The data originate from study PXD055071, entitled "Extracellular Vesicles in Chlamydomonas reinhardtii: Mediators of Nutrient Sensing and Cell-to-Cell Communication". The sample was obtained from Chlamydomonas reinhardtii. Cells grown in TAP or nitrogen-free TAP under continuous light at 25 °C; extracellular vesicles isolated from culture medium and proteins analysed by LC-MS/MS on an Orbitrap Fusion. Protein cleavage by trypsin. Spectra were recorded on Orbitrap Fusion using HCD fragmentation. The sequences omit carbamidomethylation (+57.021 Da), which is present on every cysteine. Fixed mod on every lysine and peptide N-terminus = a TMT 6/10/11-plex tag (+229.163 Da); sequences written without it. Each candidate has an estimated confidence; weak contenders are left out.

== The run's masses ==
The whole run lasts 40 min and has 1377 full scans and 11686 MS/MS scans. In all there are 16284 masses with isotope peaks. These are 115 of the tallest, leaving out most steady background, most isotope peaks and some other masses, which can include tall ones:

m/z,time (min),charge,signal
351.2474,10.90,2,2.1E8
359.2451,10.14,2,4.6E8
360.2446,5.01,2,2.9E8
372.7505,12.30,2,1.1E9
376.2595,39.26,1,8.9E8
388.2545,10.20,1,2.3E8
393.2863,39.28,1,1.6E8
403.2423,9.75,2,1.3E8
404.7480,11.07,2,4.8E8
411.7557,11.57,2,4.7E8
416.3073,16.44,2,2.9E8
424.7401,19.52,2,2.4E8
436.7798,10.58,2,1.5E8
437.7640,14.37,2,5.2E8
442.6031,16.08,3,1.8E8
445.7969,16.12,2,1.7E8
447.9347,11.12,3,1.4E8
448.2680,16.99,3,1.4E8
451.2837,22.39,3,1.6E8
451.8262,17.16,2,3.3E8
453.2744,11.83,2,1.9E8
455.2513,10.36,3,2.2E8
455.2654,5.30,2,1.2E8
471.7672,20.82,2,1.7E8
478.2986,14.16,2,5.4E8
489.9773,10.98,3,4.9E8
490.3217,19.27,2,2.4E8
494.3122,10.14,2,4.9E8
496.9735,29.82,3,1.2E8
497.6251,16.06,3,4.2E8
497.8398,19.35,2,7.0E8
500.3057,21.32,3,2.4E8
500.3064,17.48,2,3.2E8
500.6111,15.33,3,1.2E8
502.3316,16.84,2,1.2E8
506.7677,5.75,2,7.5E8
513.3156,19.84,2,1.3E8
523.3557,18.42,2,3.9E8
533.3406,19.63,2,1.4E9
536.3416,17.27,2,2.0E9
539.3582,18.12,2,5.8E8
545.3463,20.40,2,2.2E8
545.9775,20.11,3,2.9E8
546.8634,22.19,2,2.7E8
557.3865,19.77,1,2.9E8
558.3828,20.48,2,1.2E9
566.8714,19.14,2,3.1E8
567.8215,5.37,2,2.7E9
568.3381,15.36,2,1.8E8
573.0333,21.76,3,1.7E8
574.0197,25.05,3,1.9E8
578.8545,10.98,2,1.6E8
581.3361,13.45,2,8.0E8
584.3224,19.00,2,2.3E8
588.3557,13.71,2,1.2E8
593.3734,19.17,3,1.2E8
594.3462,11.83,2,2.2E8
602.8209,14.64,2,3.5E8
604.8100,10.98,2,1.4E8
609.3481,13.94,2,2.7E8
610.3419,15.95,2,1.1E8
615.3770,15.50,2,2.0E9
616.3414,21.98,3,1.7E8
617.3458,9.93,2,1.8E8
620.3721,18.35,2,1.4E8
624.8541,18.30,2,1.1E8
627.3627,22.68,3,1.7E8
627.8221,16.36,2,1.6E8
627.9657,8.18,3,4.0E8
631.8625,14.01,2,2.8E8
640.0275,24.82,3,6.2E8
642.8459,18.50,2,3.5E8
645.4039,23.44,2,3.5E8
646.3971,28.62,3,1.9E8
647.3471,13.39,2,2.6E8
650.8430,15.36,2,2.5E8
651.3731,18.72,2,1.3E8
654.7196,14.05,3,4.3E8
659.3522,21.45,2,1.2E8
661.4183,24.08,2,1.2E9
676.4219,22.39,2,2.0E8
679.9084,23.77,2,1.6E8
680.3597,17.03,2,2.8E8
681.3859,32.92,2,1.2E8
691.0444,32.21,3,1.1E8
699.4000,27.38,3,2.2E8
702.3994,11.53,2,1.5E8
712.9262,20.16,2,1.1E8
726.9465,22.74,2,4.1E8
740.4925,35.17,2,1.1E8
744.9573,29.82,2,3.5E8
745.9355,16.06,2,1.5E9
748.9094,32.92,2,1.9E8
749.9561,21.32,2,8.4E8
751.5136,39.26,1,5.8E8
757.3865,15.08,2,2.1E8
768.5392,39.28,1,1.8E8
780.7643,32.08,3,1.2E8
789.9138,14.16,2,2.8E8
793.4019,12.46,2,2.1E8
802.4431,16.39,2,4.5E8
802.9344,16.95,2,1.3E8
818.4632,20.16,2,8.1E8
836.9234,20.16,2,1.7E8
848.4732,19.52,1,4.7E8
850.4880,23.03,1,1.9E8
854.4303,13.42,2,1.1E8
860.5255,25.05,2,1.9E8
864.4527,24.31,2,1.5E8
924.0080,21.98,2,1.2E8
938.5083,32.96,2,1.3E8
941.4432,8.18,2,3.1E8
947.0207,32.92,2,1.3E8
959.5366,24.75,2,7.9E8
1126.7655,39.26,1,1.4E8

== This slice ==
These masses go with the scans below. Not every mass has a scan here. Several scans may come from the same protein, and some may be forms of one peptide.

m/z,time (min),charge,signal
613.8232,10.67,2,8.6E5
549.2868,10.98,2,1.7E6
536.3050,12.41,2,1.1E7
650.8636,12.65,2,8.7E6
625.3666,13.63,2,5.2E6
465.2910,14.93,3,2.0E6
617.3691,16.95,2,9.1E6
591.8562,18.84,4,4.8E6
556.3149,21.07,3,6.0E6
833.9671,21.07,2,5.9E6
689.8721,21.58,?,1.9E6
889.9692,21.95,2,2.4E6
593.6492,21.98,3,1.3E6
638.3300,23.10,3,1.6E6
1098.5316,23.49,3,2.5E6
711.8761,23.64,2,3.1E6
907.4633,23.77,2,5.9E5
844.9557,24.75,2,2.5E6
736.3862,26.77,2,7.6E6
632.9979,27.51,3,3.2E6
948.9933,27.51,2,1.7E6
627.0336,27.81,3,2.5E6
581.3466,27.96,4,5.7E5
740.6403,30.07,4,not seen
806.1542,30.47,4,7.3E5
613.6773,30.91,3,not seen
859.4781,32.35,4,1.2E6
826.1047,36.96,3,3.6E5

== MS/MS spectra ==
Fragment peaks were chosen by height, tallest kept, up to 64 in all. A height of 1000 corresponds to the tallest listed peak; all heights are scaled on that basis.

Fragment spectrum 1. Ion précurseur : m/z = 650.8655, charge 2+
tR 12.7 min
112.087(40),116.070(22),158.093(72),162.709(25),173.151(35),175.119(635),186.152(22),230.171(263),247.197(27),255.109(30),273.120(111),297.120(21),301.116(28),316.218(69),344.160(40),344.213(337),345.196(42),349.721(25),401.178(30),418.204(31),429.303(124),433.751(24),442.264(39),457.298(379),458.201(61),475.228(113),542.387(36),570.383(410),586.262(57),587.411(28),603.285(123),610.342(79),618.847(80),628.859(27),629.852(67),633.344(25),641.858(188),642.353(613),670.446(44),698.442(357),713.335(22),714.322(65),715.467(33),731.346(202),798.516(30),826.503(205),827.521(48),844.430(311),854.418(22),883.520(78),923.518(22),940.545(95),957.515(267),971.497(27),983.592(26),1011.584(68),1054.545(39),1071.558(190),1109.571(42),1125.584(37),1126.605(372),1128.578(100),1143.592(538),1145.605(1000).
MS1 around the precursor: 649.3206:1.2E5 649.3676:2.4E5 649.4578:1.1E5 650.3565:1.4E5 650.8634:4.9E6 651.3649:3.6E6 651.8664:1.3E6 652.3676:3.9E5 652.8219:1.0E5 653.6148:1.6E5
Possible peptides:
1. NLLQQGGADR [secure, 99%]
Fragment ions:
175.119 y1
642.353 precursor-NH3^2
570.383 b3
457.298 b2
1126.605 b9
698.442 b4
344.213 b1
844.430 y8
957.515 y9
230.171 cleaved tag
826.503 b5
731.346 y7
641.858 precursor-H2O^2
429.303 a2
603.285 y6
475.228 y5
273.120 y2-NH3
940.545 b7
883.520 b6
158.093 y1-NH3
316.218 a1
1011.584 b8
714.322 y7-NH3
458.201 y5-NH3
586.262 y6-NH3
670.446 a4
112.087 R-NH3 immonium
344.160 y3-NH3
542.387 a3
418.204 y4
401.178 y4-NH3
301.116 internal-GGAD
983.592 a8
713.335 y7-H2O
923.518 b7-NH3

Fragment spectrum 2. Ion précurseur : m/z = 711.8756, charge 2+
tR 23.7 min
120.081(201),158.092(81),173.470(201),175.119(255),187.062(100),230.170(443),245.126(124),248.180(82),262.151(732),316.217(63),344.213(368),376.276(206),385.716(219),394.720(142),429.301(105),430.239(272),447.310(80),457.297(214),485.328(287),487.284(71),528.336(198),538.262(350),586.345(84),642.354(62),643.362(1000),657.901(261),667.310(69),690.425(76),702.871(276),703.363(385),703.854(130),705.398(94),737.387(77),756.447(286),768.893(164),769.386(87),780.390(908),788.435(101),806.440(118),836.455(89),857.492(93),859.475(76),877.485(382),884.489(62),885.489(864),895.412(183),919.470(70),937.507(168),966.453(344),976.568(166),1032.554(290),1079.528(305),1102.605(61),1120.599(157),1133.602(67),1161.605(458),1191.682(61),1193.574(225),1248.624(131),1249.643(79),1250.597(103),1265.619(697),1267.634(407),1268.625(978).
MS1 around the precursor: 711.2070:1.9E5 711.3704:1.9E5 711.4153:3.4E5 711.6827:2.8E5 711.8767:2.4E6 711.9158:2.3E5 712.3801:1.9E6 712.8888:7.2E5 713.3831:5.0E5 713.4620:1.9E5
Possible peptides:
1. NLADLEFESR [secure, 99%]
Fragment ions:
643.362 b4
780.390 y6
885.489 b6
262.151 y2
1161.605 b8
230.170 cleaved tag
703.363 precursor-NH3^2
344.213 b1
538.262 y4
966.453 y8
1079.528 y9
1032.554 b7
756.447 b5
702.871 precursor-H2O^2
175.119 y1
457.297 b2
120.081 F immonium
528.336 b3
895.412 y7
1248.624 b9
245.126 y2-NH3
429.301 a2
857.492 a6
158.092 y1-NH3
667.310 y5
1133.602 a8
316.217 a1

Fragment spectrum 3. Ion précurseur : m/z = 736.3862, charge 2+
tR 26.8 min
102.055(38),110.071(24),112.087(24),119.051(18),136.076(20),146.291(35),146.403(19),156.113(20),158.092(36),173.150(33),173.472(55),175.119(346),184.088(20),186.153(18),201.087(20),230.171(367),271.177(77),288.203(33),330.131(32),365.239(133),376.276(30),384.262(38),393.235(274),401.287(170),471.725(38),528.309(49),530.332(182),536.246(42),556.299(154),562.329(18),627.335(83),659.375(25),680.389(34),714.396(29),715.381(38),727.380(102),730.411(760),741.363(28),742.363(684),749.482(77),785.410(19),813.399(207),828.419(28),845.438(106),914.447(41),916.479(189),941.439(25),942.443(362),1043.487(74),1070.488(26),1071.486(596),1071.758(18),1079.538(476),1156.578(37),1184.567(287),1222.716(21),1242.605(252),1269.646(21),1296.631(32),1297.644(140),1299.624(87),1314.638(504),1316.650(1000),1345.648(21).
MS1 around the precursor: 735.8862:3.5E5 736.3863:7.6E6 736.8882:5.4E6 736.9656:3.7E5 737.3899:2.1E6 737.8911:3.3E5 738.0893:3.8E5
Possible peptides:
1. YYADAEELLR [secure, 99%]
Fragment ions:
730.411 y6
742.363 b4
1071.486 b7
1079.538 y9
230.171 cleaved tag
942.443 b6
175.119 y1
1184.567 b8
393.235 b1
813.399 b5
916.479 y8
530.332 y4
401.287 y3
556.299 b2
1297.644 b9
365.239 a1
845.438 y7
727.380 precursor-H2O^2
627.335 b3
271.177 y2-NH3
1043.487 a7
914.447 a6
102.055 E immonium
384.262 y3-NH3
1156.578 a8
158.092 y1-NH3
288.203 y2
330.131 internal-AEE
828.419 y7-NH3
659.375 y5
112.087 R-NH3 immonium
136.076 Y immonium
201.087 internal-AE
785.410 a5

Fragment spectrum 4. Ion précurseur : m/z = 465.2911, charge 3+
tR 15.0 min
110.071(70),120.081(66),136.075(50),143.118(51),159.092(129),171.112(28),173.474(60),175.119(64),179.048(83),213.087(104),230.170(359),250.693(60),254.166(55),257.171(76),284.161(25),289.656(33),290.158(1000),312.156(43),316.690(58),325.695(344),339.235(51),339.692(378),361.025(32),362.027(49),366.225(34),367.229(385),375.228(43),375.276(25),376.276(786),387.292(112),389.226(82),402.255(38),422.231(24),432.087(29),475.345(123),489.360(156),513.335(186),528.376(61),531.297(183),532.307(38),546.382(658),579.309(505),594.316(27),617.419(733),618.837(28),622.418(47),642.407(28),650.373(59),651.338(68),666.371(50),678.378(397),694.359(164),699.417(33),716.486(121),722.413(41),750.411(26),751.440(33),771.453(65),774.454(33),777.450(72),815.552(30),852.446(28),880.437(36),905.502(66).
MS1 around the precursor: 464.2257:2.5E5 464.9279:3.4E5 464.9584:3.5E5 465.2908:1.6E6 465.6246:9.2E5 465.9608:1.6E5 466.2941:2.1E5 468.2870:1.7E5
Possible peptides:
1. HPDVVAGIK [secure, 99%]
Fragment ions:
290.158 b3^2
376.276 y1
617.419 y4
546.382 y3
579.309 b3
678.378 b4
367.229 b1
339.692 b4^2
230.170 cleaved tag
489.360 y2
716.486 y5
213.087 internal-PD
389.226 b5^2
777.450 b5
110.071 H immonium
905.502 b7
143.118 internal-VA-CO
339.235 a1
312.156 internal-PDV
815.552 y6
171.112 internal-VA
Another precursor seems to contribute: ATEYWHK (3+), giving b2 402.255, y2 513.335, b3 531.297, b4 694.359, y3 699.417, b5 880.437

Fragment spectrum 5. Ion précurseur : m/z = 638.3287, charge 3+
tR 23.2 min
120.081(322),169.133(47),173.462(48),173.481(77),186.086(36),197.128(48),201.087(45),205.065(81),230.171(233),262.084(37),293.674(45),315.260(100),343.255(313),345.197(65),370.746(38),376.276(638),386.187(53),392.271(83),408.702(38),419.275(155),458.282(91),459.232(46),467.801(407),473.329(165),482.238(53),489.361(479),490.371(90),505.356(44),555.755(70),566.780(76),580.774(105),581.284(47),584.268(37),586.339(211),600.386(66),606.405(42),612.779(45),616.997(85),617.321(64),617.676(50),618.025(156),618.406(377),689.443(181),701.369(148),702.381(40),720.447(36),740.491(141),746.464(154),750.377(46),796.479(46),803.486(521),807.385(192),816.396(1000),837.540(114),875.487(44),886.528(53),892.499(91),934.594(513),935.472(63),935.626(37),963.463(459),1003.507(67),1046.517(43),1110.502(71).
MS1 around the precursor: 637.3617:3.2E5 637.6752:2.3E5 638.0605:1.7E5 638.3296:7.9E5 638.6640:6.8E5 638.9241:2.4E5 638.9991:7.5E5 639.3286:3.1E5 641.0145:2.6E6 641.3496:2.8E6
Possible peptides:
1. DLQDDFM(+15.99)GGAEIK [secure, 99%]
Fragment ions:
816.396 b5
376.276 y1
803.486 y6
489.361 y2
963.463 b6
618.406 y3
120.081 F immonium
230.171 cleaved tag
586.339 b3
689.443 y4
746.464 y5
701.369 b4
458.282 b2
616.997 precursor-CH4SO^3
205.065 internal-M(+15.99)G
1110.502 b7
600.386 y3-H2O
345.197 b1
935.472 a6
201.087 internal-AE
262.084 internal-M(+15.99)GG
186.086 internal-GGA

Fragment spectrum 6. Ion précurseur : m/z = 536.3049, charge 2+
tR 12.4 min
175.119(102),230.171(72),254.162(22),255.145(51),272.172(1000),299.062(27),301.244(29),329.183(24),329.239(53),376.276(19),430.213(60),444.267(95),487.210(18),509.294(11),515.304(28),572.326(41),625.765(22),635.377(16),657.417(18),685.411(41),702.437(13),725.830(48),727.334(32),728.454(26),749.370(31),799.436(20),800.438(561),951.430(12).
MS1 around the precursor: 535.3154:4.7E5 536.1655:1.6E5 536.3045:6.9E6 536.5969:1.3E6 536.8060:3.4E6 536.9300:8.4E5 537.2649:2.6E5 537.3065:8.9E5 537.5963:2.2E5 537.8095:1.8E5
Possible peptides:
1. VDAGLDPR [secure, 99%]
Fragment ions:
272.172 y2
800.438 b6
175.119 y1
444.267 b2
230.171 cleaved tag
329.239 b1
255.145 y2-NH3
572.326 b4
685.411 b5
301.244 a1
515.304 b3
254.162 y2-H2O
657.417 a5

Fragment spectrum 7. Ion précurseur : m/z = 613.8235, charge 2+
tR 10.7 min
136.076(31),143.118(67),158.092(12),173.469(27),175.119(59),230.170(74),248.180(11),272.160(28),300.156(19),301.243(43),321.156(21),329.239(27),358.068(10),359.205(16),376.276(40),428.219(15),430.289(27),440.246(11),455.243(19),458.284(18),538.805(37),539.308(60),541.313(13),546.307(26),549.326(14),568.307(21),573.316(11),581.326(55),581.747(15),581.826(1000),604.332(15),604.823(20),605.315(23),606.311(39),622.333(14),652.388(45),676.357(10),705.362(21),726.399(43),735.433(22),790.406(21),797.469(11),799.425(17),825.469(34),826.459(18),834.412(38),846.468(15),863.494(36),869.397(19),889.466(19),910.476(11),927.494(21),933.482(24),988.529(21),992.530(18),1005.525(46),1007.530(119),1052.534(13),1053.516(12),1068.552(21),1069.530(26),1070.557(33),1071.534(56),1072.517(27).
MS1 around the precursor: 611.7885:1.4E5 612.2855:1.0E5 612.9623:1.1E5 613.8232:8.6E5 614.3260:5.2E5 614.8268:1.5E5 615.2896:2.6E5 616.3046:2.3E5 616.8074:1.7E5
Possible peptides:
1. VEM(+15.99)ANVYR [probable, 90%]
Fragment ions:
581.826 precursor-CH4SO^2
230.170 cleaved tag
175.119 y1
301.243 a1
726.399 b5-CH4SO
834.412 y7-CH4SO
825.469 b6-CH4SO
136.076 Y immonium
430.289 a2
329.239 b1
605.315 b3
790.406 b5
321.156 y2-NH3
988.529 b7-CH4SO
604.823 precursor-H2O^2
889.466 b6
458.284 b2
622.333 y5
1052.534 b7
158.092 y1-NH3
676.357 b4

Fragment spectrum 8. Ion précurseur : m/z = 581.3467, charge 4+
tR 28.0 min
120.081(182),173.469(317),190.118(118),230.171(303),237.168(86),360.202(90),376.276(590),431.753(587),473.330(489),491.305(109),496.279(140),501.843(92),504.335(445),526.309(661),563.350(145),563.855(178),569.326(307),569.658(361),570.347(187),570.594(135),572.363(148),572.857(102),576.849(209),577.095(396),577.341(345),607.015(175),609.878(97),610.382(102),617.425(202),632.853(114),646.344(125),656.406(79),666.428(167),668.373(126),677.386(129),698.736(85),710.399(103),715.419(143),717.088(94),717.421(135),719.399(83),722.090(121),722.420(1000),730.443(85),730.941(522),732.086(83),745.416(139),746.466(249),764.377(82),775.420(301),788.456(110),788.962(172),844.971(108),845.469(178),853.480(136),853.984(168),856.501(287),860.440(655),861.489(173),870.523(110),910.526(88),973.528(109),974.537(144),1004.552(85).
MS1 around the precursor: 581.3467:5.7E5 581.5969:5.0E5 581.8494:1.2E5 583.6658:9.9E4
Possible peptides:
1. RLTFDELKDEIQK [secure, 99%]
Fragment ions:
722.420 y8-NH3^2
526.309 b9^3
376.276 y1
431.753 b5^2
730.941 y8^2
504.335 y2
577.095 precursor-NH3^4
569.658 b10^3 iso1
577.341 precursor-NH3^4 iso1
569.326 b10^3
230.171 cleaved tag
746.466 y4
576.849 precursor-H2O^4
617.425 y3
120.081 F immonium
845.469 b5-NH3
607.015 b11^3
861.489 y5
788.962 b9^2
853.984 b10^2 iso1
666.428 y7^2
715.419 internal-DELK
496.279 b6^2
853.480 b10^2
788.456 y9^2
973.528 b6-H2O
844.971 b10-NH3^2
610.382 y6^2 iso1
609.878 y6^2
730.443 b4-NH3

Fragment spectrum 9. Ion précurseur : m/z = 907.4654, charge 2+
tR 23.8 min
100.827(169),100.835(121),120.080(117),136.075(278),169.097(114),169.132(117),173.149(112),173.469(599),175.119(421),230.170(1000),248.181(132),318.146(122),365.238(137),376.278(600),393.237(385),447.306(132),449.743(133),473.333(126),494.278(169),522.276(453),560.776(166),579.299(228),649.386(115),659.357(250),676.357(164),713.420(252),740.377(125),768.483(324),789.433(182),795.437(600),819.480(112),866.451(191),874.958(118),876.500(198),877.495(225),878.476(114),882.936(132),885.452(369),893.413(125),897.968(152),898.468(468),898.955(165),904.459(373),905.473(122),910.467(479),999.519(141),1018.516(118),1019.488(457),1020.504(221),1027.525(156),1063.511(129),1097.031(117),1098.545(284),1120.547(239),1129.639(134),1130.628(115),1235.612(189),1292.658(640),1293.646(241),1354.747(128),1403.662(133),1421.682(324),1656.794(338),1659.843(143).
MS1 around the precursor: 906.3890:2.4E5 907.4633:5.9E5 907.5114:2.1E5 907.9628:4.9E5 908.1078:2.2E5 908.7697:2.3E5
Possible peptides:
1. YEGPLDDTYATAIR [secure, 99%]
Fragment ions:
230.170 cleaved tag
1292.658 y12
795.437 y7
910.467 y8
898.468 precursor-H2O^2
1019.488 b7
522.276 b2
175.119 y1
393.237 b1
904.459 b6
1421.682 y13
136.075 Y immonium
1120.547 b8
579.299 b3
1235.612 y11
789.433 b5
494.278 a2
560.776 y10-H2O^2
898.955 precursor-NH3^2
676.357 b4
365.238 a1
1403.662 y13-H2O

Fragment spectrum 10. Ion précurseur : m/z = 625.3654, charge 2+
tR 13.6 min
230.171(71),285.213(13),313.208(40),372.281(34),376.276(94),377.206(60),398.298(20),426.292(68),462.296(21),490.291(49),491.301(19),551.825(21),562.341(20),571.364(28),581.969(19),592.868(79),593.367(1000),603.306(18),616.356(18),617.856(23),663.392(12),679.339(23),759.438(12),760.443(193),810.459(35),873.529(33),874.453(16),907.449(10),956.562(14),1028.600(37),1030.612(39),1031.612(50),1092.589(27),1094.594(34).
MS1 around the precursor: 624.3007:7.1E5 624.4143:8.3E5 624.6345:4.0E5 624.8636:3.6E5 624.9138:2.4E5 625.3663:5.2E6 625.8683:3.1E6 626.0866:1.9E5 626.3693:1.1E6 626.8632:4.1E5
Possible peptides:
1. M(+15.99)IPTADK [secure, 99%]
Fragment ions:
593.367 precursor-CH4SO^2
760.443 y5
376.276 y1
230.171 cleaved tag
426.292 b2-CH4SO
377.206 b1
490.291 b2
810.459 b6-CH4SO
873.529 y6
462.296 a2
562.341 y3
491.301 y2
616.356 precursor-H2O^2
874.453 b6
663.392 y4
759.438 b5

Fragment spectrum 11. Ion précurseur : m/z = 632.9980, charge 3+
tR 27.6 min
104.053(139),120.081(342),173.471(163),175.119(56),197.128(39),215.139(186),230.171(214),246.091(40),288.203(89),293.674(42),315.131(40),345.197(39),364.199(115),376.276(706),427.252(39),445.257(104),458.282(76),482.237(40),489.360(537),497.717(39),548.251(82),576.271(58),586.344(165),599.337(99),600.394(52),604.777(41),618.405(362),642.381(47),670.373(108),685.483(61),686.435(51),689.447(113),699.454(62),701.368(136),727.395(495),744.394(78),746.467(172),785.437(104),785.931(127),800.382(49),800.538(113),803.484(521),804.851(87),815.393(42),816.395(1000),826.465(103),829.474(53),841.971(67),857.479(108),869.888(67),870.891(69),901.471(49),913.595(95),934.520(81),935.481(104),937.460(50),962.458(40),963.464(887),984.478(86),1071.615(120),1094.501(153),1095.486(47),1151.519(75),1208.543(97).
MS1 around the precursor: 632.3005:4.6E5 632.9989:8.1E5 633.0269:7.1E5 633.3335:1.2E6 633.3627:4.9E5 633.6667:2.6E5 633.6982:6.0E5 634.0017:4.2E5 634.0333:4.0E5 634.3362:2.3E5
Relative to scan 5, the neutral mass is about 15.99 Da lighter. The peaks in common include scan 5's b5, b6, y1, y2, y3, y4, y5 and y6. Shifted by that mass: that scan's b7 to 1094.501.
Possible peptides:
1. DLQDDFMGGAEIK [secure, 99%]
Fragment ions:
816.395 b5
963.464 b6
376.276 y1
489.360 y2
803.484 y6
618.405 y3
120.081 F immonium
230.171 cleaved tag
746.467 y5
586.344 b3
1094.501 b7
104.053 M immonium
701.368 b4
689.447 y4
1208.543 b9
934.520 y7
458.282 b2
1151.519 b8
600.394 y3-H2O
315.131 internal-GGAE
246.091 internal-MGG
345.197 b1

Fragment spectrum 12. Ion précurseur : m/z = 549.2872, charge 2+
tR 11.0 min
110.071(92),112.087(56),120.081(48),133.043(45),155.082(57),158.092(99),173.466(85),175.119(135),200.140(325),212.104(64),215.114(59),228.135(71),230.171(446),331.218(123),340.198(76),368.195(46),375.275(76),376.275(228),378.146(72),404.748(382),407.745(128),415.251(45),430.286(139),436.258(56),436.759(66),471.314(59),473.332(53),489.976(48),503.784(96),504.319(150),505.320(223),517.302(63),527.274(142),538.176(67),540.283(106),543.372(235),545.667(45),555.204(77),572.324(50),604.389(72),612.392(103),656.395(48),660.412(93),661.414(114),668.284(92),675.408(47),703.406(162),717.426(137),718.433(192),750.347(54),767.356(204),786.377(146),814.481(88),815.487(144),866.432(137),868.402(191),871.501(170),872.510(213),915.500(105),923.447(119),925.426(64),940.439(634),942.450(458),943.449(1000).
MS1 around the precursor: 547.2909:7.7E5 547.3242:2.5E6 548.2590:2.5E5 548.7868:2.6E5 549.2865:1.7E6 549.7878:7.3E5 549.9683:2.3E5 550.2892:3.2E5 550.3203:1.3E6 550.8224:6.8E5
Possible peptides:
1. TVLCM(+31.99)GR [probable, 90%]
Fragment ions:
230.171 cleaved tag
543.372 b3
767.356 y6
703.406 b4
430.286 b2
866.432 b5
175.119 y1
331.218 b1
923.447 b6
540.283 precursor-H2O^2
158.092 y1-NH3
668.284 y5
555.204 y4
378.146 y3-NH3
538.176 y4-NH3
215.114 y2-NH3
112.087 R-NH3 immonium
675.408 a4
133.043 C(cam) immonium

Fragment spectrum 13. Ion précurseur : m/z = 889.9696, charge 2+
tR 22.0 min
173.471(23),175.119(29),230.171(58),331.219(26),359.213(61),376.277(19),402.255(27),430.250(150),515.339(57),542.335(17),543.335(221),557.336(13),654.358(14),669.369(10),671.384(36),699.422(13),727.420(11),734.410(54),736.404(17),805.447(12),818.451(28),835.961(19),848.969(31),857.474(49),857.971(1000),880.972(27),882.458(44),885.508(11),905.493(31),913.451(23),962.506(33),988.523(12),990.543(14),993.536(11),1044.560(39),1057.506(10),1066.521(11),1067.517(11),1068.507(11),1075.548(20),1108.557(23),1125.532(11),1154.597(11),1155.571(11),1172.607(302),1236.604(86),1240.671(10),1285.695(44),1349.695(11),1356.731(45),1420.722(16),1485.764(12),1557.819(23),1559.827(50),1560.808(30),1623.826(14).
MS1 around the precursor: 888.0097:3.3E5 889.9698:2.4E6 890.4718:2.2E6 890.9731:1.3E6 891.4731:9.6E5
Possible peptides:
1. EALPSM(+15.99)SFPVSAAAR [secure, 99%]
Fragment ions:
857.971 precursor-CH4SO^2
1172.607 y12-CH4SO
543.335 b3
430.250 b2
1236.604 y12
359.213 b1
230.171 cleaved tag
515.339 a3
1356.731 y14-CH4SO
1285.695 y13-CH4SO
1044.560 b8-CH4SO
671.384 y7
905.493 y9
175.119 y1
818.451 y8
402.255 a2
880.972 precursor-H2O^2
331.219 a1
1108.557 b8
1075.548 y11-CH4SO
1420.722 y14
654.358 y7-NH3
699.422 a5
988.523 y10-CH4SO
727.420 b5
1349.695 y13
1240.671 b10-CH4SO

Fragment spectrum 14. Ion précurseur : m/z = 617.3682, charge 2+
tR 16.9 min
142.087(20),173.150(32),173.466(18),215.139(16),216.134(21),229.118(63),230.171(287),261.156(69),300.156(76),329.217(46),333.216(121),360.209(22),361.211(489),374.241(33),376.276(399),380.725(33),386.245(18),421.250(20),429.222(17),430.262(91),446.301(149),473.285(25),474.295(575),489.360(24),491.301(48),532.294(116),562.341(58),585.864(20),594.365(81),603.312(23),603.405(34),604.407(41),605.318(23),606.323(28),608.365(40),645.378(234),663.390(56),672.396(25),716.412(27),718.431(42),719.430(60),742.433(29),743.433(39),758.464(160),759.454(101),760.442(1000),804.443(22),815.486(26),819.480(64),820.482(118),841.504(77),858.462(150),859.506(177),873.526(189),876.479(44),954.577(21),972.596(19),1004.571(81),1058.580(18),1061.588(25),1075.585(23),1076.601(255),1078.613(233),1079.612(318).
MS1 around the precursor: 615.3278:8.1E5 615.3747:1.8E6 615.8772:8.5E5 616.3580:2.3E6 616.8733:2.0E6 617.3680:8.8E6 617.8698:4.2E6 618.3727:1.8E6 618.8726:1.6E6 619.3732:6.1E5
Against scan 10, the neutral mass is about 15.99 Da lighter. Recurring here: that scan's y1, y2, y3, y4, y5 and y6. Shifted by that mass: that scan's b1 to 361.211, b2 to 474.295, b5 to 743.433, b6 to 858.462.
Possible peptides:
1. MIPTADK [secure, 99%]
Fragment ions:
760.442 y5
474.295 b2
361.211 b1
376.276 y1
230.171 cleaved tag
645.378 y4-H2O
873.526 y6
858.462 b6
446.301 a2
333.216 a1
562.341 y3
663.390 y4
491.301 y2
608.365 precursor-H2O^2
743.433 b5
380.725 y5^2
742.433 y5-H2O
672.396 b4

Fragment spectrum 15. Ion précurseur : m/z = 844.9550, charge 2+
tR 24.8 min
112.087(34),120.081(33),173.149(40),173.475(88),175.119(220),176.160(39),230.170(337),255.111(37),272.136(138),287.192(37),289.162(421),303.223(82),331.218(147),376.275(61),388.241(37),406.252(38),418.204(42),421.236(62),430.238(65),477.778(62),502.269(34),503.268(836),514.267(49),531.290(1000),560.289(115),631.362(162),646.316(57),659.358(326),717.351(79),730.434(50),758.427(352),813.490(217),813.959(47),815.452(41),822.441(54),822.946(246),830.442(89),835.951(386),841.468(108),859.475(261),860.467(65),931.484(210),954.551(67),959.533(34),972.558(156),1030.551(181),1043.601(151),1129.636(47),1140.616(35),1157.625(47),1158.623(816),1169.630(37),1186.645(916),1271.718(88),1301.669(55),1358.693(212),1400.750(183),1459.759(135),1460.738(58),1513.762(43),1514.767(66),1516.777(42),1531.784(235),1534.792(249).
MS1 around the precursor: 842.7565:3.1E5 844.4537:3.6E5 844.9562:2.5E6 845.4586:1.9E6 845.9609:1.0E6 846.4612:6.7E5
Possible peptides:
1. TGDGVVTLADLENR [secure, 99%]
Fragment ions:
531.290 y4
1186.645 y11
503.268 b3
1158.623 b10
289.162 y2
835.951 precursor-H2O^2
758.427 b6
230.170 cleaved tag
659.358 b5
859.475 b7
175.119 y1
1358.693 y13
931.484 y8
1400.750 b12
1030.551 y9
631.362 a5
972.558 b8
1043.601 b9
331.218 b1
272.136 y2-NH3
560.289 b4
841.468 b7-H2O
830.442 y7
1271.718 b11
303.223 a1
717.351 y6
954.551 b8-H2O
646.316 y5
1301.669 y12
730.434 a6
514.267 y4-NH3
418.204 y3
388.241 b2
1140.616 b10-H2O
112.087 R-NH3 immonium

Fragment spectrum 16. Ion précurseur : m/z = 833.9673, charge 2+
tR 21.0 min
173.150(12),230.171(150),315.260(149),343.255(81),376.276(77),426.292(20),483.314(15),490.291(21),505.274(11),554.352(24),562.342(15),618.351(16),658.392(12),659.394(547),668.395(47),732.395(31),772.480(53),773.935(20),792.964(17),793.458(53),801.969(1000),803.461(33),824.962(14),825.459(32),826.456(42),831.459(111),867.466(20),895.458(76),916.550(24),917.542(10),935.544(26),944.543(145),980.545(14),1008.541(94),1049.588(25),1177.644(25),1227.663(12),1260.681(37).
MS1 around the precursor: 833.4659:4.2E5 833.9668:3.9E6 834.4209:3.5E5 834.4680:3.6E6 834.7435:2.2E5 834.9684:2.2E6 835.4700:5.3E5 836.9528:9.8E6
Possible peptides:
1. IM(+15.99)GANYIPGEK [secure, 99%]
Fragment ions:
801.969 precursor-CH4SO^2
659.394 y4
230.171 cleaved tag
315.260 a1
944.543 b7-CH4SO
831.459 b6-CH4SO
1008.541 b7
343.255 b1
376.276 y1
895.458 b6
772.480 y5
668.395 b5-CH4SO
1260.681 y10-CH4SO
825.459 precursor-NH3^2
732.395 b5
935.544 y6
1177.644 y9
1049.588 y7
554.352 b4-CH4SO
490.291 b2
426.292 b2-CH4SO
867.466 a6
618.351 b4
562.342 y3
483.314 b3-CH4SO
980.545 a7
824.962 precursor-H2O^2
1227.663 b10-CH4SO

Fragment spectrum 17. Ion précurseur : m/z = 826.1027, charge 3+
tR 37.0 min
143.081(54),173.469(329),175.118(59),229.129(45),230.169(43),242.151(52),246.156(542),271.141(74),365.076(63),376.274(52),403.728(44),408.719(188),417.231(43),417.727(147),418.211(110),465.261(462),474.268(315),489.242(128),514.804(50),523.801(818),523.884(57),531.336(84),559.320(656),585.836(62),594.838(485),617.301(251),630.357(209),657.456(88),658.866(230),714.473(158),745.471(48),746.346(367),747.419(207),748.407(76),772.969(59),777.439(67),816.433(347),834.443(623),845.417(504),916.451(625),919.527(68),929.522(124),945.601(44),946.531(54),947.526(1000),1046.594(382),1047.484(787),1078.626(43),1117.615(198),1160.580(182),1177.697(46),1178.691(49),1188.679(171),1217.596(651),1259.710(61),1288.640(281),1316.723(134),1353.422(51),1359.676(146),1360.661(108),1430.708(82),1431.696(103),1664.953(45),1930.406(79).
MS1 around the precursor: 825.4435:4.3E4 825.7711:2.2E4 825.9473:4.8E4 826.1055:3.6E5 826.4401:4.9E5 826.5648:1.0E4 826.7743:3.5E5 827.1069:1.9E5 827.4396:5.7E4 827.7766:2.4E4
Possible peptides:
1. STLTDSLVAAAGIMAVEQAGDAR [secure, 99%]
Fragment ions:
947.526 b7
1047.484 y10
1217.596 y12
916.451 y9
834.443 b6
246.156 y2
845.417 y8
1046.594 b8
746.346 y7
816.433 b6-H2O
1288.640 y13
617.301 y6
747.419 b5
1160.580 y11
1188.679 b10
1359.676 y14
1316.723 b12
489.242 y5
929.522 b7-H2O
418.211 y4
531.336 b3
1430.708 y15
271.141 internal-AAAG
919.527 a7
1259.710 b11
175.118 y1
143.081 internal-AA
242.151 internal-VAA
229.129 y2-NH3
230.169 cleaved tag

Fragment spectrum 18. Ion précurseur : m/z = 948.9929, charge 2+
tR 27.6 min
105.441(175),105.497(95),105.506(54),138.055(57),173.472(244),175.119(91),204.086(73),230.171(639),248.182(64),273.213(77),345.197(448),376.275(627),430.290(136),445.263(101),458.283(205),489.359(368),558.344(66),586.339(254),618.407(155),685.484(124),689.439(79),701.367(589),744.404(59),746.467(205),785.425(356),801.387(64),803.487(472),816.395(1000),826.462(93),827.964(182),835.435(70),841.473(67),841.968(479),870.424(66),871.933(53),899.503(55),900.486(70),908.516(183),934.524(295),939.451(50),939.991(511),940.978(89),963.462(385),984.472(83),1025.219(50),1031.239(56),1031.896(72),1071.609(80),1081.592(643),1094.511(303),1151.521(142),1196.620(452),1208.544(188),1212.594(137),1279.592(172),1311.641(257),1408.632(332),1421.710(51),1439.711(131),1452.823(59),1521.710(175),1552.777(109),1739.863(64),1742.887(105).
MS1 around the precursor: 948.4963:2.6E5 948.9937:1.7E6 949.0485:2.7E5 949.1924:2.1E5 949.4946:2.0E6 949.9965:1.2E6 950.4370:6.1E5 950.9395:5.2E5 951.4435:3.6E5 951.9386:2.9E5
The same neutral mass as scan 11, at another charge and at about the same time. Shared peaks include that scan's b9, y1, y2, y3, y4, y5, y6 and y7.
Possible peptides:
1. DLQDDFMGGAEIK [secure, 99%]
Fragment ions:
816.395 b5
1081.592 y8
230.171 cleaved tag
376.275 y1
701.367 b4
939.991 precursor-H2O^2
803.487 y6
1196.620 y9
345.197 b1
963.462 b6
489.359 y2
1408.632 b11
1094.511 b7
934.524 y7
1311.641 y10
586.339 b3
746.467 y5
458.283 b2
1208.544 b9
1521.710 b12
1279.592 b10
618.407 y3
1151.521 b8
430.290 a2
1439.711 y11
1552.777 y12
689.439 y4
558.344 a3
1421.710 y11-H2O

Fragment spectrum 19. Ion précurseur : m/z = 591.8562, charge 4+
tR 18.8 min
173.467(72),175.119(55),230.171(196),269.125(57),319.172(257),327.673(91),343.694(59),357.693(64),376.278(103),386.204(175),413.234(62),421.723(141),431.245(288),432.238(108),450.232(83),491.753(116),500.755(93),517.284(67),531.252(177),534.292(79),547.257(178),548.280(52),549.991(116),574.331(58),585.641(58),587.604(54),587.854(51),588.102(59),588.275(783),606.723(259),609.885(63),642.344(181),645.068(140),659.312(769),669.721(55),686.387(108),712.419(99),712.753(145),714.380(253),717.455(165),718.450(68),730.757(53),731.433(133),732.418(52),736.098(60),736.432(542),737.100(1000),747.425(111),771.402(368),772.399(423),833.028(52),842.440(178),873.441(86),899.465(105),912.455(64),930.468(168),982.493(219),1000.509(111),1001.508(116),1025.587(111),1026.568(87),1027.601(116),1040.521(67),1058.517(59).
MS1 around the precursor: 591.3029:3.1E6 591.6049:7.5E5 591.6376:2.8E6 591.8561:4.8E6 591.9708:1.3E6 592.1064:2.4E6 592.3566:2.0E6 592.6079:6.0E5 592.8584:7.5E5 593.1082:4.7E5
Possible peptides:
1. SDDKELSGKPLMK [probable, 90%]
Fragment ions:
606.723 y10^3
230.171 cleaved tag
547.257 b3
717.455 y4
645.068 y11^3
549.991 b9^3
376.278 y1
517.284 b5^2
609.885 y7^2
588.102 precursor-NH3^4 iso2
587.604 precursor-NH3^4
587.854 precursor-NH3^4 iso1
Another precursor seems to contribute: GGSPWGAGTLAGPDGSR (3+), giving y1 175.119, y3 319.172, b3 431.245, y5 531.252, y6 588.275, y7 659.312, b5 714.380, b6 771.402, y8 772.399, b7 842.440, y9 873.441, b8 899.465, y10 930.468, b9 1000.509, y11 1001.508

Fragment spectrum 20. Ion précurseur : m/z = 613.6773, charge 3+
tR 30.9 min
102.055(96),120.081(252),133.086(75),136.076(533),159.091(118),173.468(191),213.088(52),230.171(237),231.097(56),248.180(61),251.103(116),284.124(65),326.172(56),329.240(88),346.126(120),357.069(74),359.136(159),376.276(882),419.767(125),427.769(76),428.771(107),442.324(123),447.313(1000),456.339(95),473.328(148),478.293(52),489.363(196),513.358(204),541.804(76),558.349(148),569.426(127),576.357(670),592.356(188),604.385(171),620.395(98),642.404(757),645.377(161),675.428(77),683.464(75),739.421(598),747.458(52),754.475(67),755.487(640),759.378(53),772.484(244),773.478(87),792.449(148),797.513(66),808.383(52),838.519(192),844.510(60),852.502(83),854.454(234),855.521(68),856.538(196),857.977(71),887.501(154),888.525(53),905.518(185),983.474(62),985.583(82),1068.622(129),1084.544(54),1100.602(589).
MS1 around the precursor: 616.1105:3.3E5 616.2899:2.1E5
Possible peptides:
1. VIAELTEDYEAK [secure, 99%]
Fragment ions:
447.313 y2
376.276 y1
642.404 b4
576.357 y3
755.487 b5
739.421 y4
1100.602 b8
136.076 Y immonium
230.171 cleaved tag
854.454 y5
513.358 b3
856.538 b6
838.519 b6-H2O
558.349 y3-H2O
442.324 b2
346.126 internal-TED
102.055 E immonium
329.240 b1
985.583 b7
231.097 internal-TE
1084.544 y7
213.088 internal-TE-H2O

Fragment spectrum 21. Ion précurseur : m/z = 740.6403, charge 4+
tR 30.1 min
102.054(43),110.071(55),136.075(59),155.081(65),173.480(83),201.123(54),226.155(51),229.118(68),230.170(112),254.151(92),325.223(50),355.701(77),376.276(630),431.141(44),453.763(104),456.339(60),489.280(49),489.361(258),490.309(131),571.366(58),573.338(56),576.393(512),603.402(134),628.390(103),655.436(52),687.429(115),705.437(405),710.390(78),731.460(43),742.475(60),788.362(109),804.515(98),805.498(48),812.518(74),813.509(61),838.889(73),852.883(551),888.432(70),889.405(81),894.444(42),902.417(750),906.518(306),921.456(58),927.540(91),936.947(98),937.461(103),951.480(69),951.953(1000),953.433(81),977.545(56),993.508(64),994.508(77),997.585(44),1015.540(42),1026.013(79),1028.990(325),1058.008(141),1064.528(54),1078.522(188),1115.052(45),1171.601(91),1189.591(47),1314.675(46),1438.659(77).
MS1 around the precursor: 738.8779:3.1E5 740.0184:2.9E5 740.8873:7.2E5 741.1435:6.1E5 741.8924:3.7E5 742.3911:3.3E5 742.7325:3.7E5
Possible peptides:
1. ENTEGEYSGLEHEVVPGVVESLK [secure, 99%]
Fragment ions:
951.953 b15^2
902.417 b14^2
376.276 y1
852.883 b13^2
576.393 y3
705.437 y4
1028.990 b17^2
489.361 y2
1078.522 b18^2
687.429 y4-H2O
230.170 cleaved tag
788.362 b12^2
628.390 y10^2
254.151 internal-VPG
889.405 b6
1438.659 b11
229.118 internal-EV
155.081 internal-PG
136.075 Y immonium
110.071 H immonium
201.123 internal-SL
102.054 E immonium
Another precursor seems to contribute: ALLQLDNVEVTQSGQAFR (3+), giving b4 655.436, y8 894.444, y9 993.508, b7 997.585

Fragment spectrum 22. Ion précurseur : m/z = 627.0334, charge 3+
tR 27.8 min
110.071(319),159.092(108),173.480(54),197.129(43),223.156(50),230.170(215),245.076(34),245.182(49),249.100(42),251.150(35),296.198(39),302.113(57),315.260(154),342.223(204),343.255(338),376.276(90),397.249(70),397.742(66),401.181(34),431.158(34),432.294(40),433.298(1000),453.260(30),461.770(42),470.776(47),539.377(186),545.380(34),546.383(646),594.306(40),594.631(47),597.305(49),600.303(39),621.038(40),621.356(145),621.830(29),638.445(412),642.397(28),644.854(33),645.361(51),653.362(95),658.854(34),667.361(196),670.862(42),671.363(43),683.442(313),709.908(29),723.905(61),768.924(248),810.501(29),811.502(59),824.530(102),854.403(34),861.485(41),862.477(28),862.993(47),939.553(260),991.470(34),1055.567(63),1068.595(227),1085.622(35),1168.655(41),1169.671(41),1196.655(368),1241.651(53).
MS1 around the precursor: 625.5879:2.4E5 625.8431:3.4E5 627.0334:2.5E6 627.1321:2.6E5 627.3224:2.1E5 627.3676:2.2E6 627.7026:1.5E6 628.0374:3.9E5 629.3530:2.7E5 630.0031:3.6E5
Possible peptides:
1. IPVVWDEQHIGK [secure, 99%]
Fragment ions:
433.298 y2
546.383 y3
638.445 b4
1196.655 b8
343.255 b1
110.071 H immonium
683.442 y4
939.553 b6
768.924 y11^2
1068.595 b7
230.170 cleaved tag
342.223 y4^2
667.361 b9^2
539.377 b3
315.260 a1
621.356 precursor-NH3^3
159.092 W immonium
824.530 b5
376.276 y1
397.742 y5-NH3^2
1055.567 y7
723.905 b10^2
811.502 y5
302.113 internal-WD
1241.651 y8
223.156 internal-HI-CO
597.305 internal-PVVWD
470.776 y6^2
197.129 internal-PV
671.363 y9^2 iso1
670.862 y9^2
461.770 y6-H2O^2
1168.655 a8
296.198 internal-PVV
251.150 internal-HI
431.158 internal-WDE
245.076 internal-DE
401.181 internal-VWD

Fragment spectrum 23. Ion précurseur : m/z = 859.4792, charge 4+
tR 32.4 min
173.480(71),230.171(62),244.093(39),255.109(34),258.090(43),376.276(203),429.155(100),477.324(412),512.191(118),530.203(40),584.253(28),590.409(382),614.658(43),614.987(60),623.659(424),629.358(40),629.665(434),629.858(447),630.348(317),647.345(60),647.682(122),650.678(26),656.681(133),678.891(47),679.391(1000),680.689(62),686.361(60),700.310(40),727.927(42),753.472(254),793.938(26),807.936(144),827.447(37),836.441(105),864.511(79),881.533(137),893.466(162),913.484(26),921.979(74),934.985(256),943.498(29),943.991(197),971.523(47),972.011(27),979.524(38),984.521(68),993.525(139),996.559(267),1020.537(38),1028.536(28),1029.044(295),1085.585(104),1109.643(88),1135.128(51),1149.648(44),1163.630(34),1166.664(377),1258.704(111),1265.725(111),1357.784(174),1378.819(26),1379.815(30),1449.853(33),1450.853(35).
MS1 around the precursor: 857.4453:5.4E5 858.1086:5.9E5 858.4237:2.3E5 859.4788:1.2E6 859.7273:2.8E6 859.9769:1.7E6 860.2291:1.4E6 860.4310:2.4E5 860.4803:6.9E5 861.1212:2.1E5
Possible peptides:
1. KQEAVEDVPCGNTVALVGLDQYITK [secure, 99%]
Fragment ions:
679.391 b8^2
629.858 b7^2
477.324 y2
590.409 y3
1166.664 y8
1029.044 b15^2
996.559 y6
934.985 b13-H2O^2
753.472 y4
376.276 y1
943.991 b13^2
1357.784 b8
893.466 b12^2
807.936 b10^2
993.525 b14^2
881.533 y5
1258.704 b7
1265.725 y9
836.441 b11^2
1085.585 b16^2
429.155 internal-PCGN
1109.643 y7
864.511 y5-NH3
984.521 b14-H2O^2
230.171 cleaved tag
1135.128 b17^2
1149.648 y8-NH3
258.090 internal-PC
530.203 internal-PCGNT
244.093 internal-DQ
979.524 y6-NH3
1020.537 b15-NH3^2
1450.853 y11 iso1
1163.630 b18^2
1449.853 y11
1379.815 y10 iso1
1378.819 y10

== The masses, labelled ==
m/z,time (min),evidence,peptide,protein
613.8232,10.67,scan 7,VEM(+15.99)ANVYR,AAA+ ATPase domain-containing protein (A0A2K3CS49)
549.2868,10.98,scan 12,TVLCM(+31.99)GR,"Elongation factor Tu, chloroplastic (A8JHX9)"
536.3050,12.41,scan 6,VDAGLDPR,AAA+ ATPase domain-containing protein (A0A2K3CS49)
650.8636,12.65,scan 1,NLLQQGGADR,AAA+ ATPase domain-containing protein (A0A2K3CS49)
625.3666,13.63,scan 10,M(+15.99)IPTADK,"Elongation factor Tu, chloroplastic (A8JHX9)"
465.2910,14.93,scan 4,HPDVVAGIK,EF-hand domain-containing protein (A0A2K3DYQ5)
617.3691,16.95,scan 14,MIPTADK,"Elongation factor Tu, chloroplastic (A8JHX9)"
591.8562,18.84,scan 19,SDDKELSGKPLMK,"Elongation factor Tu, chloroplastic (A8JHX9)"
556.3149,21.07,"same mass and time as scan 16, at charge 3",IM(+15.99)GANYIPGEK,"Elongation factor Tu, chloroplastic (A8JHX9)"
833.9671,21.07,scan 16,IM(+15.99)GANYIPGEK,"Elongation factor Tu, chloroplastic (A8JHX9)"
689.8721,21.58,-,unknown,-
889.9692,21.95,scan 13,EALPSM(+15.99)SFPVSAAAR,AAA+ ATPase domain-containing protein (A0A2K3CS49)
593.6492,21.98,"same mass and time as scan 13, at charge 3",EALPSM(+15.99)SFPVSAAAR,AAA+ ATPase domain-containing protein (A0A2K3CS49)
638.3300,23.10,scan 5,DLQDDFM(+15.99)GGAEIK,"Elongation factor Tu, chloroplastic (A8JHX9)"
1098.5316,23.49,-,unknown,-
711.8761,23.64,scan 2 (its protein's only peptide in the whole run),NLADLEFESR,Uncharacterized protein (A0A2K3CPK4) (rests on one peptide)
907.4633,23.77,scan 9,YEGPLDDTYATAIR,"Elongation factor Tu, chloroplastic (A8JHX9)"
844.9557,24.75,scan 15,TGDGVVTLADLENR,EF-hand domain-containing protein (A0A2K3DYQ5)
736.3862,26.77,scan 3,YYADAEELLR,AAA+ ATPase domain-containing protein (A0A2K3CS49)
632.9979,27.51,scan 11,DLQDDFMGGAEIK,"Elongation factor Tu, chloroplastic (A8JHX9)"
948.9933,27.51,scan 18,DLQDDFMGGAEIK,"Elongation factor Tu, chloroplastic (A8JHX9)"
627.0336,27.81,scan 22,IPVVWDEQHIGK,Isopropylmalate dehydrogenase-like domain-containing protein (A0A2K3E3Z0)
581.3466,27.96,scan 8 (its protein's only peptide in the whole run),RLTFDELKDEIQK,Uncharacterized protein (A0A2K3DV42) (rests on one peptide)
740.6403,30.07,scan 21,ENTEGEYSGLEHEVVPGVVESLK,Isopropylmalate dehydrogenase-like domain-containing protein (A0A2K3E3Z0)
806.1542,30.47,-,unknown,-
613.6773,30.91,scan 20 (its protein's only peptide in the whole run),VIAELTEDYEAK,Uncharacterized protein (A0A2K3DTF4) (rests on one peptide)
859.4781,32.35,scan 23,KQEAVEDVPCGNTVALVGLDQYITK,"Elongation factor Tu, chloroplastic (A8JHX9)"
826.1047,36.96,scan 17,STLTDSLVAAAGIMAVEQAGDAR,"Elongation factor Tu, chloroplastic (A8JHX9)"

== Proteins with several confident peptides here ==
- Scans 1, 3, 6, 7 and 13: 5 peptides of AAA+ ATPase domain-containing protein (CHLRE_17g747247v5, A0A2K3CS49). These scans cover residues 193-207, 1072-1079, 1134-1143, 1314-1323 and 1811-1818 of its 1846 residues.
- Scans 4 and 15: 2 peptides of EF-hand domain-containing protein (CHLRE_03g197500v5, A0A2K3DYQ5). These scans cover residues 240-253 and 259-267 of its 456 residues.
- Scans 5, 9, 10, 11, 12, 14, 16, 17, 18, 19 and 23: 8 peptides of Elongation factor Tu, chloroplastic (CHLRE_12g516200v5, A8JHX9). These scans cover residues 33-55, 309-321, 357-370, 385-391, 413-423, 434-465 and 546-558 of its 845 residues.
- Scans 21 and 22: 2 peptides of Isopropylmalate dehydrogenase-like domain-containing protein (CHLRE_02g143250v5, A0A2K3E3Z0). These scans cover residues 37-48 and 125-147 of its 341 residues.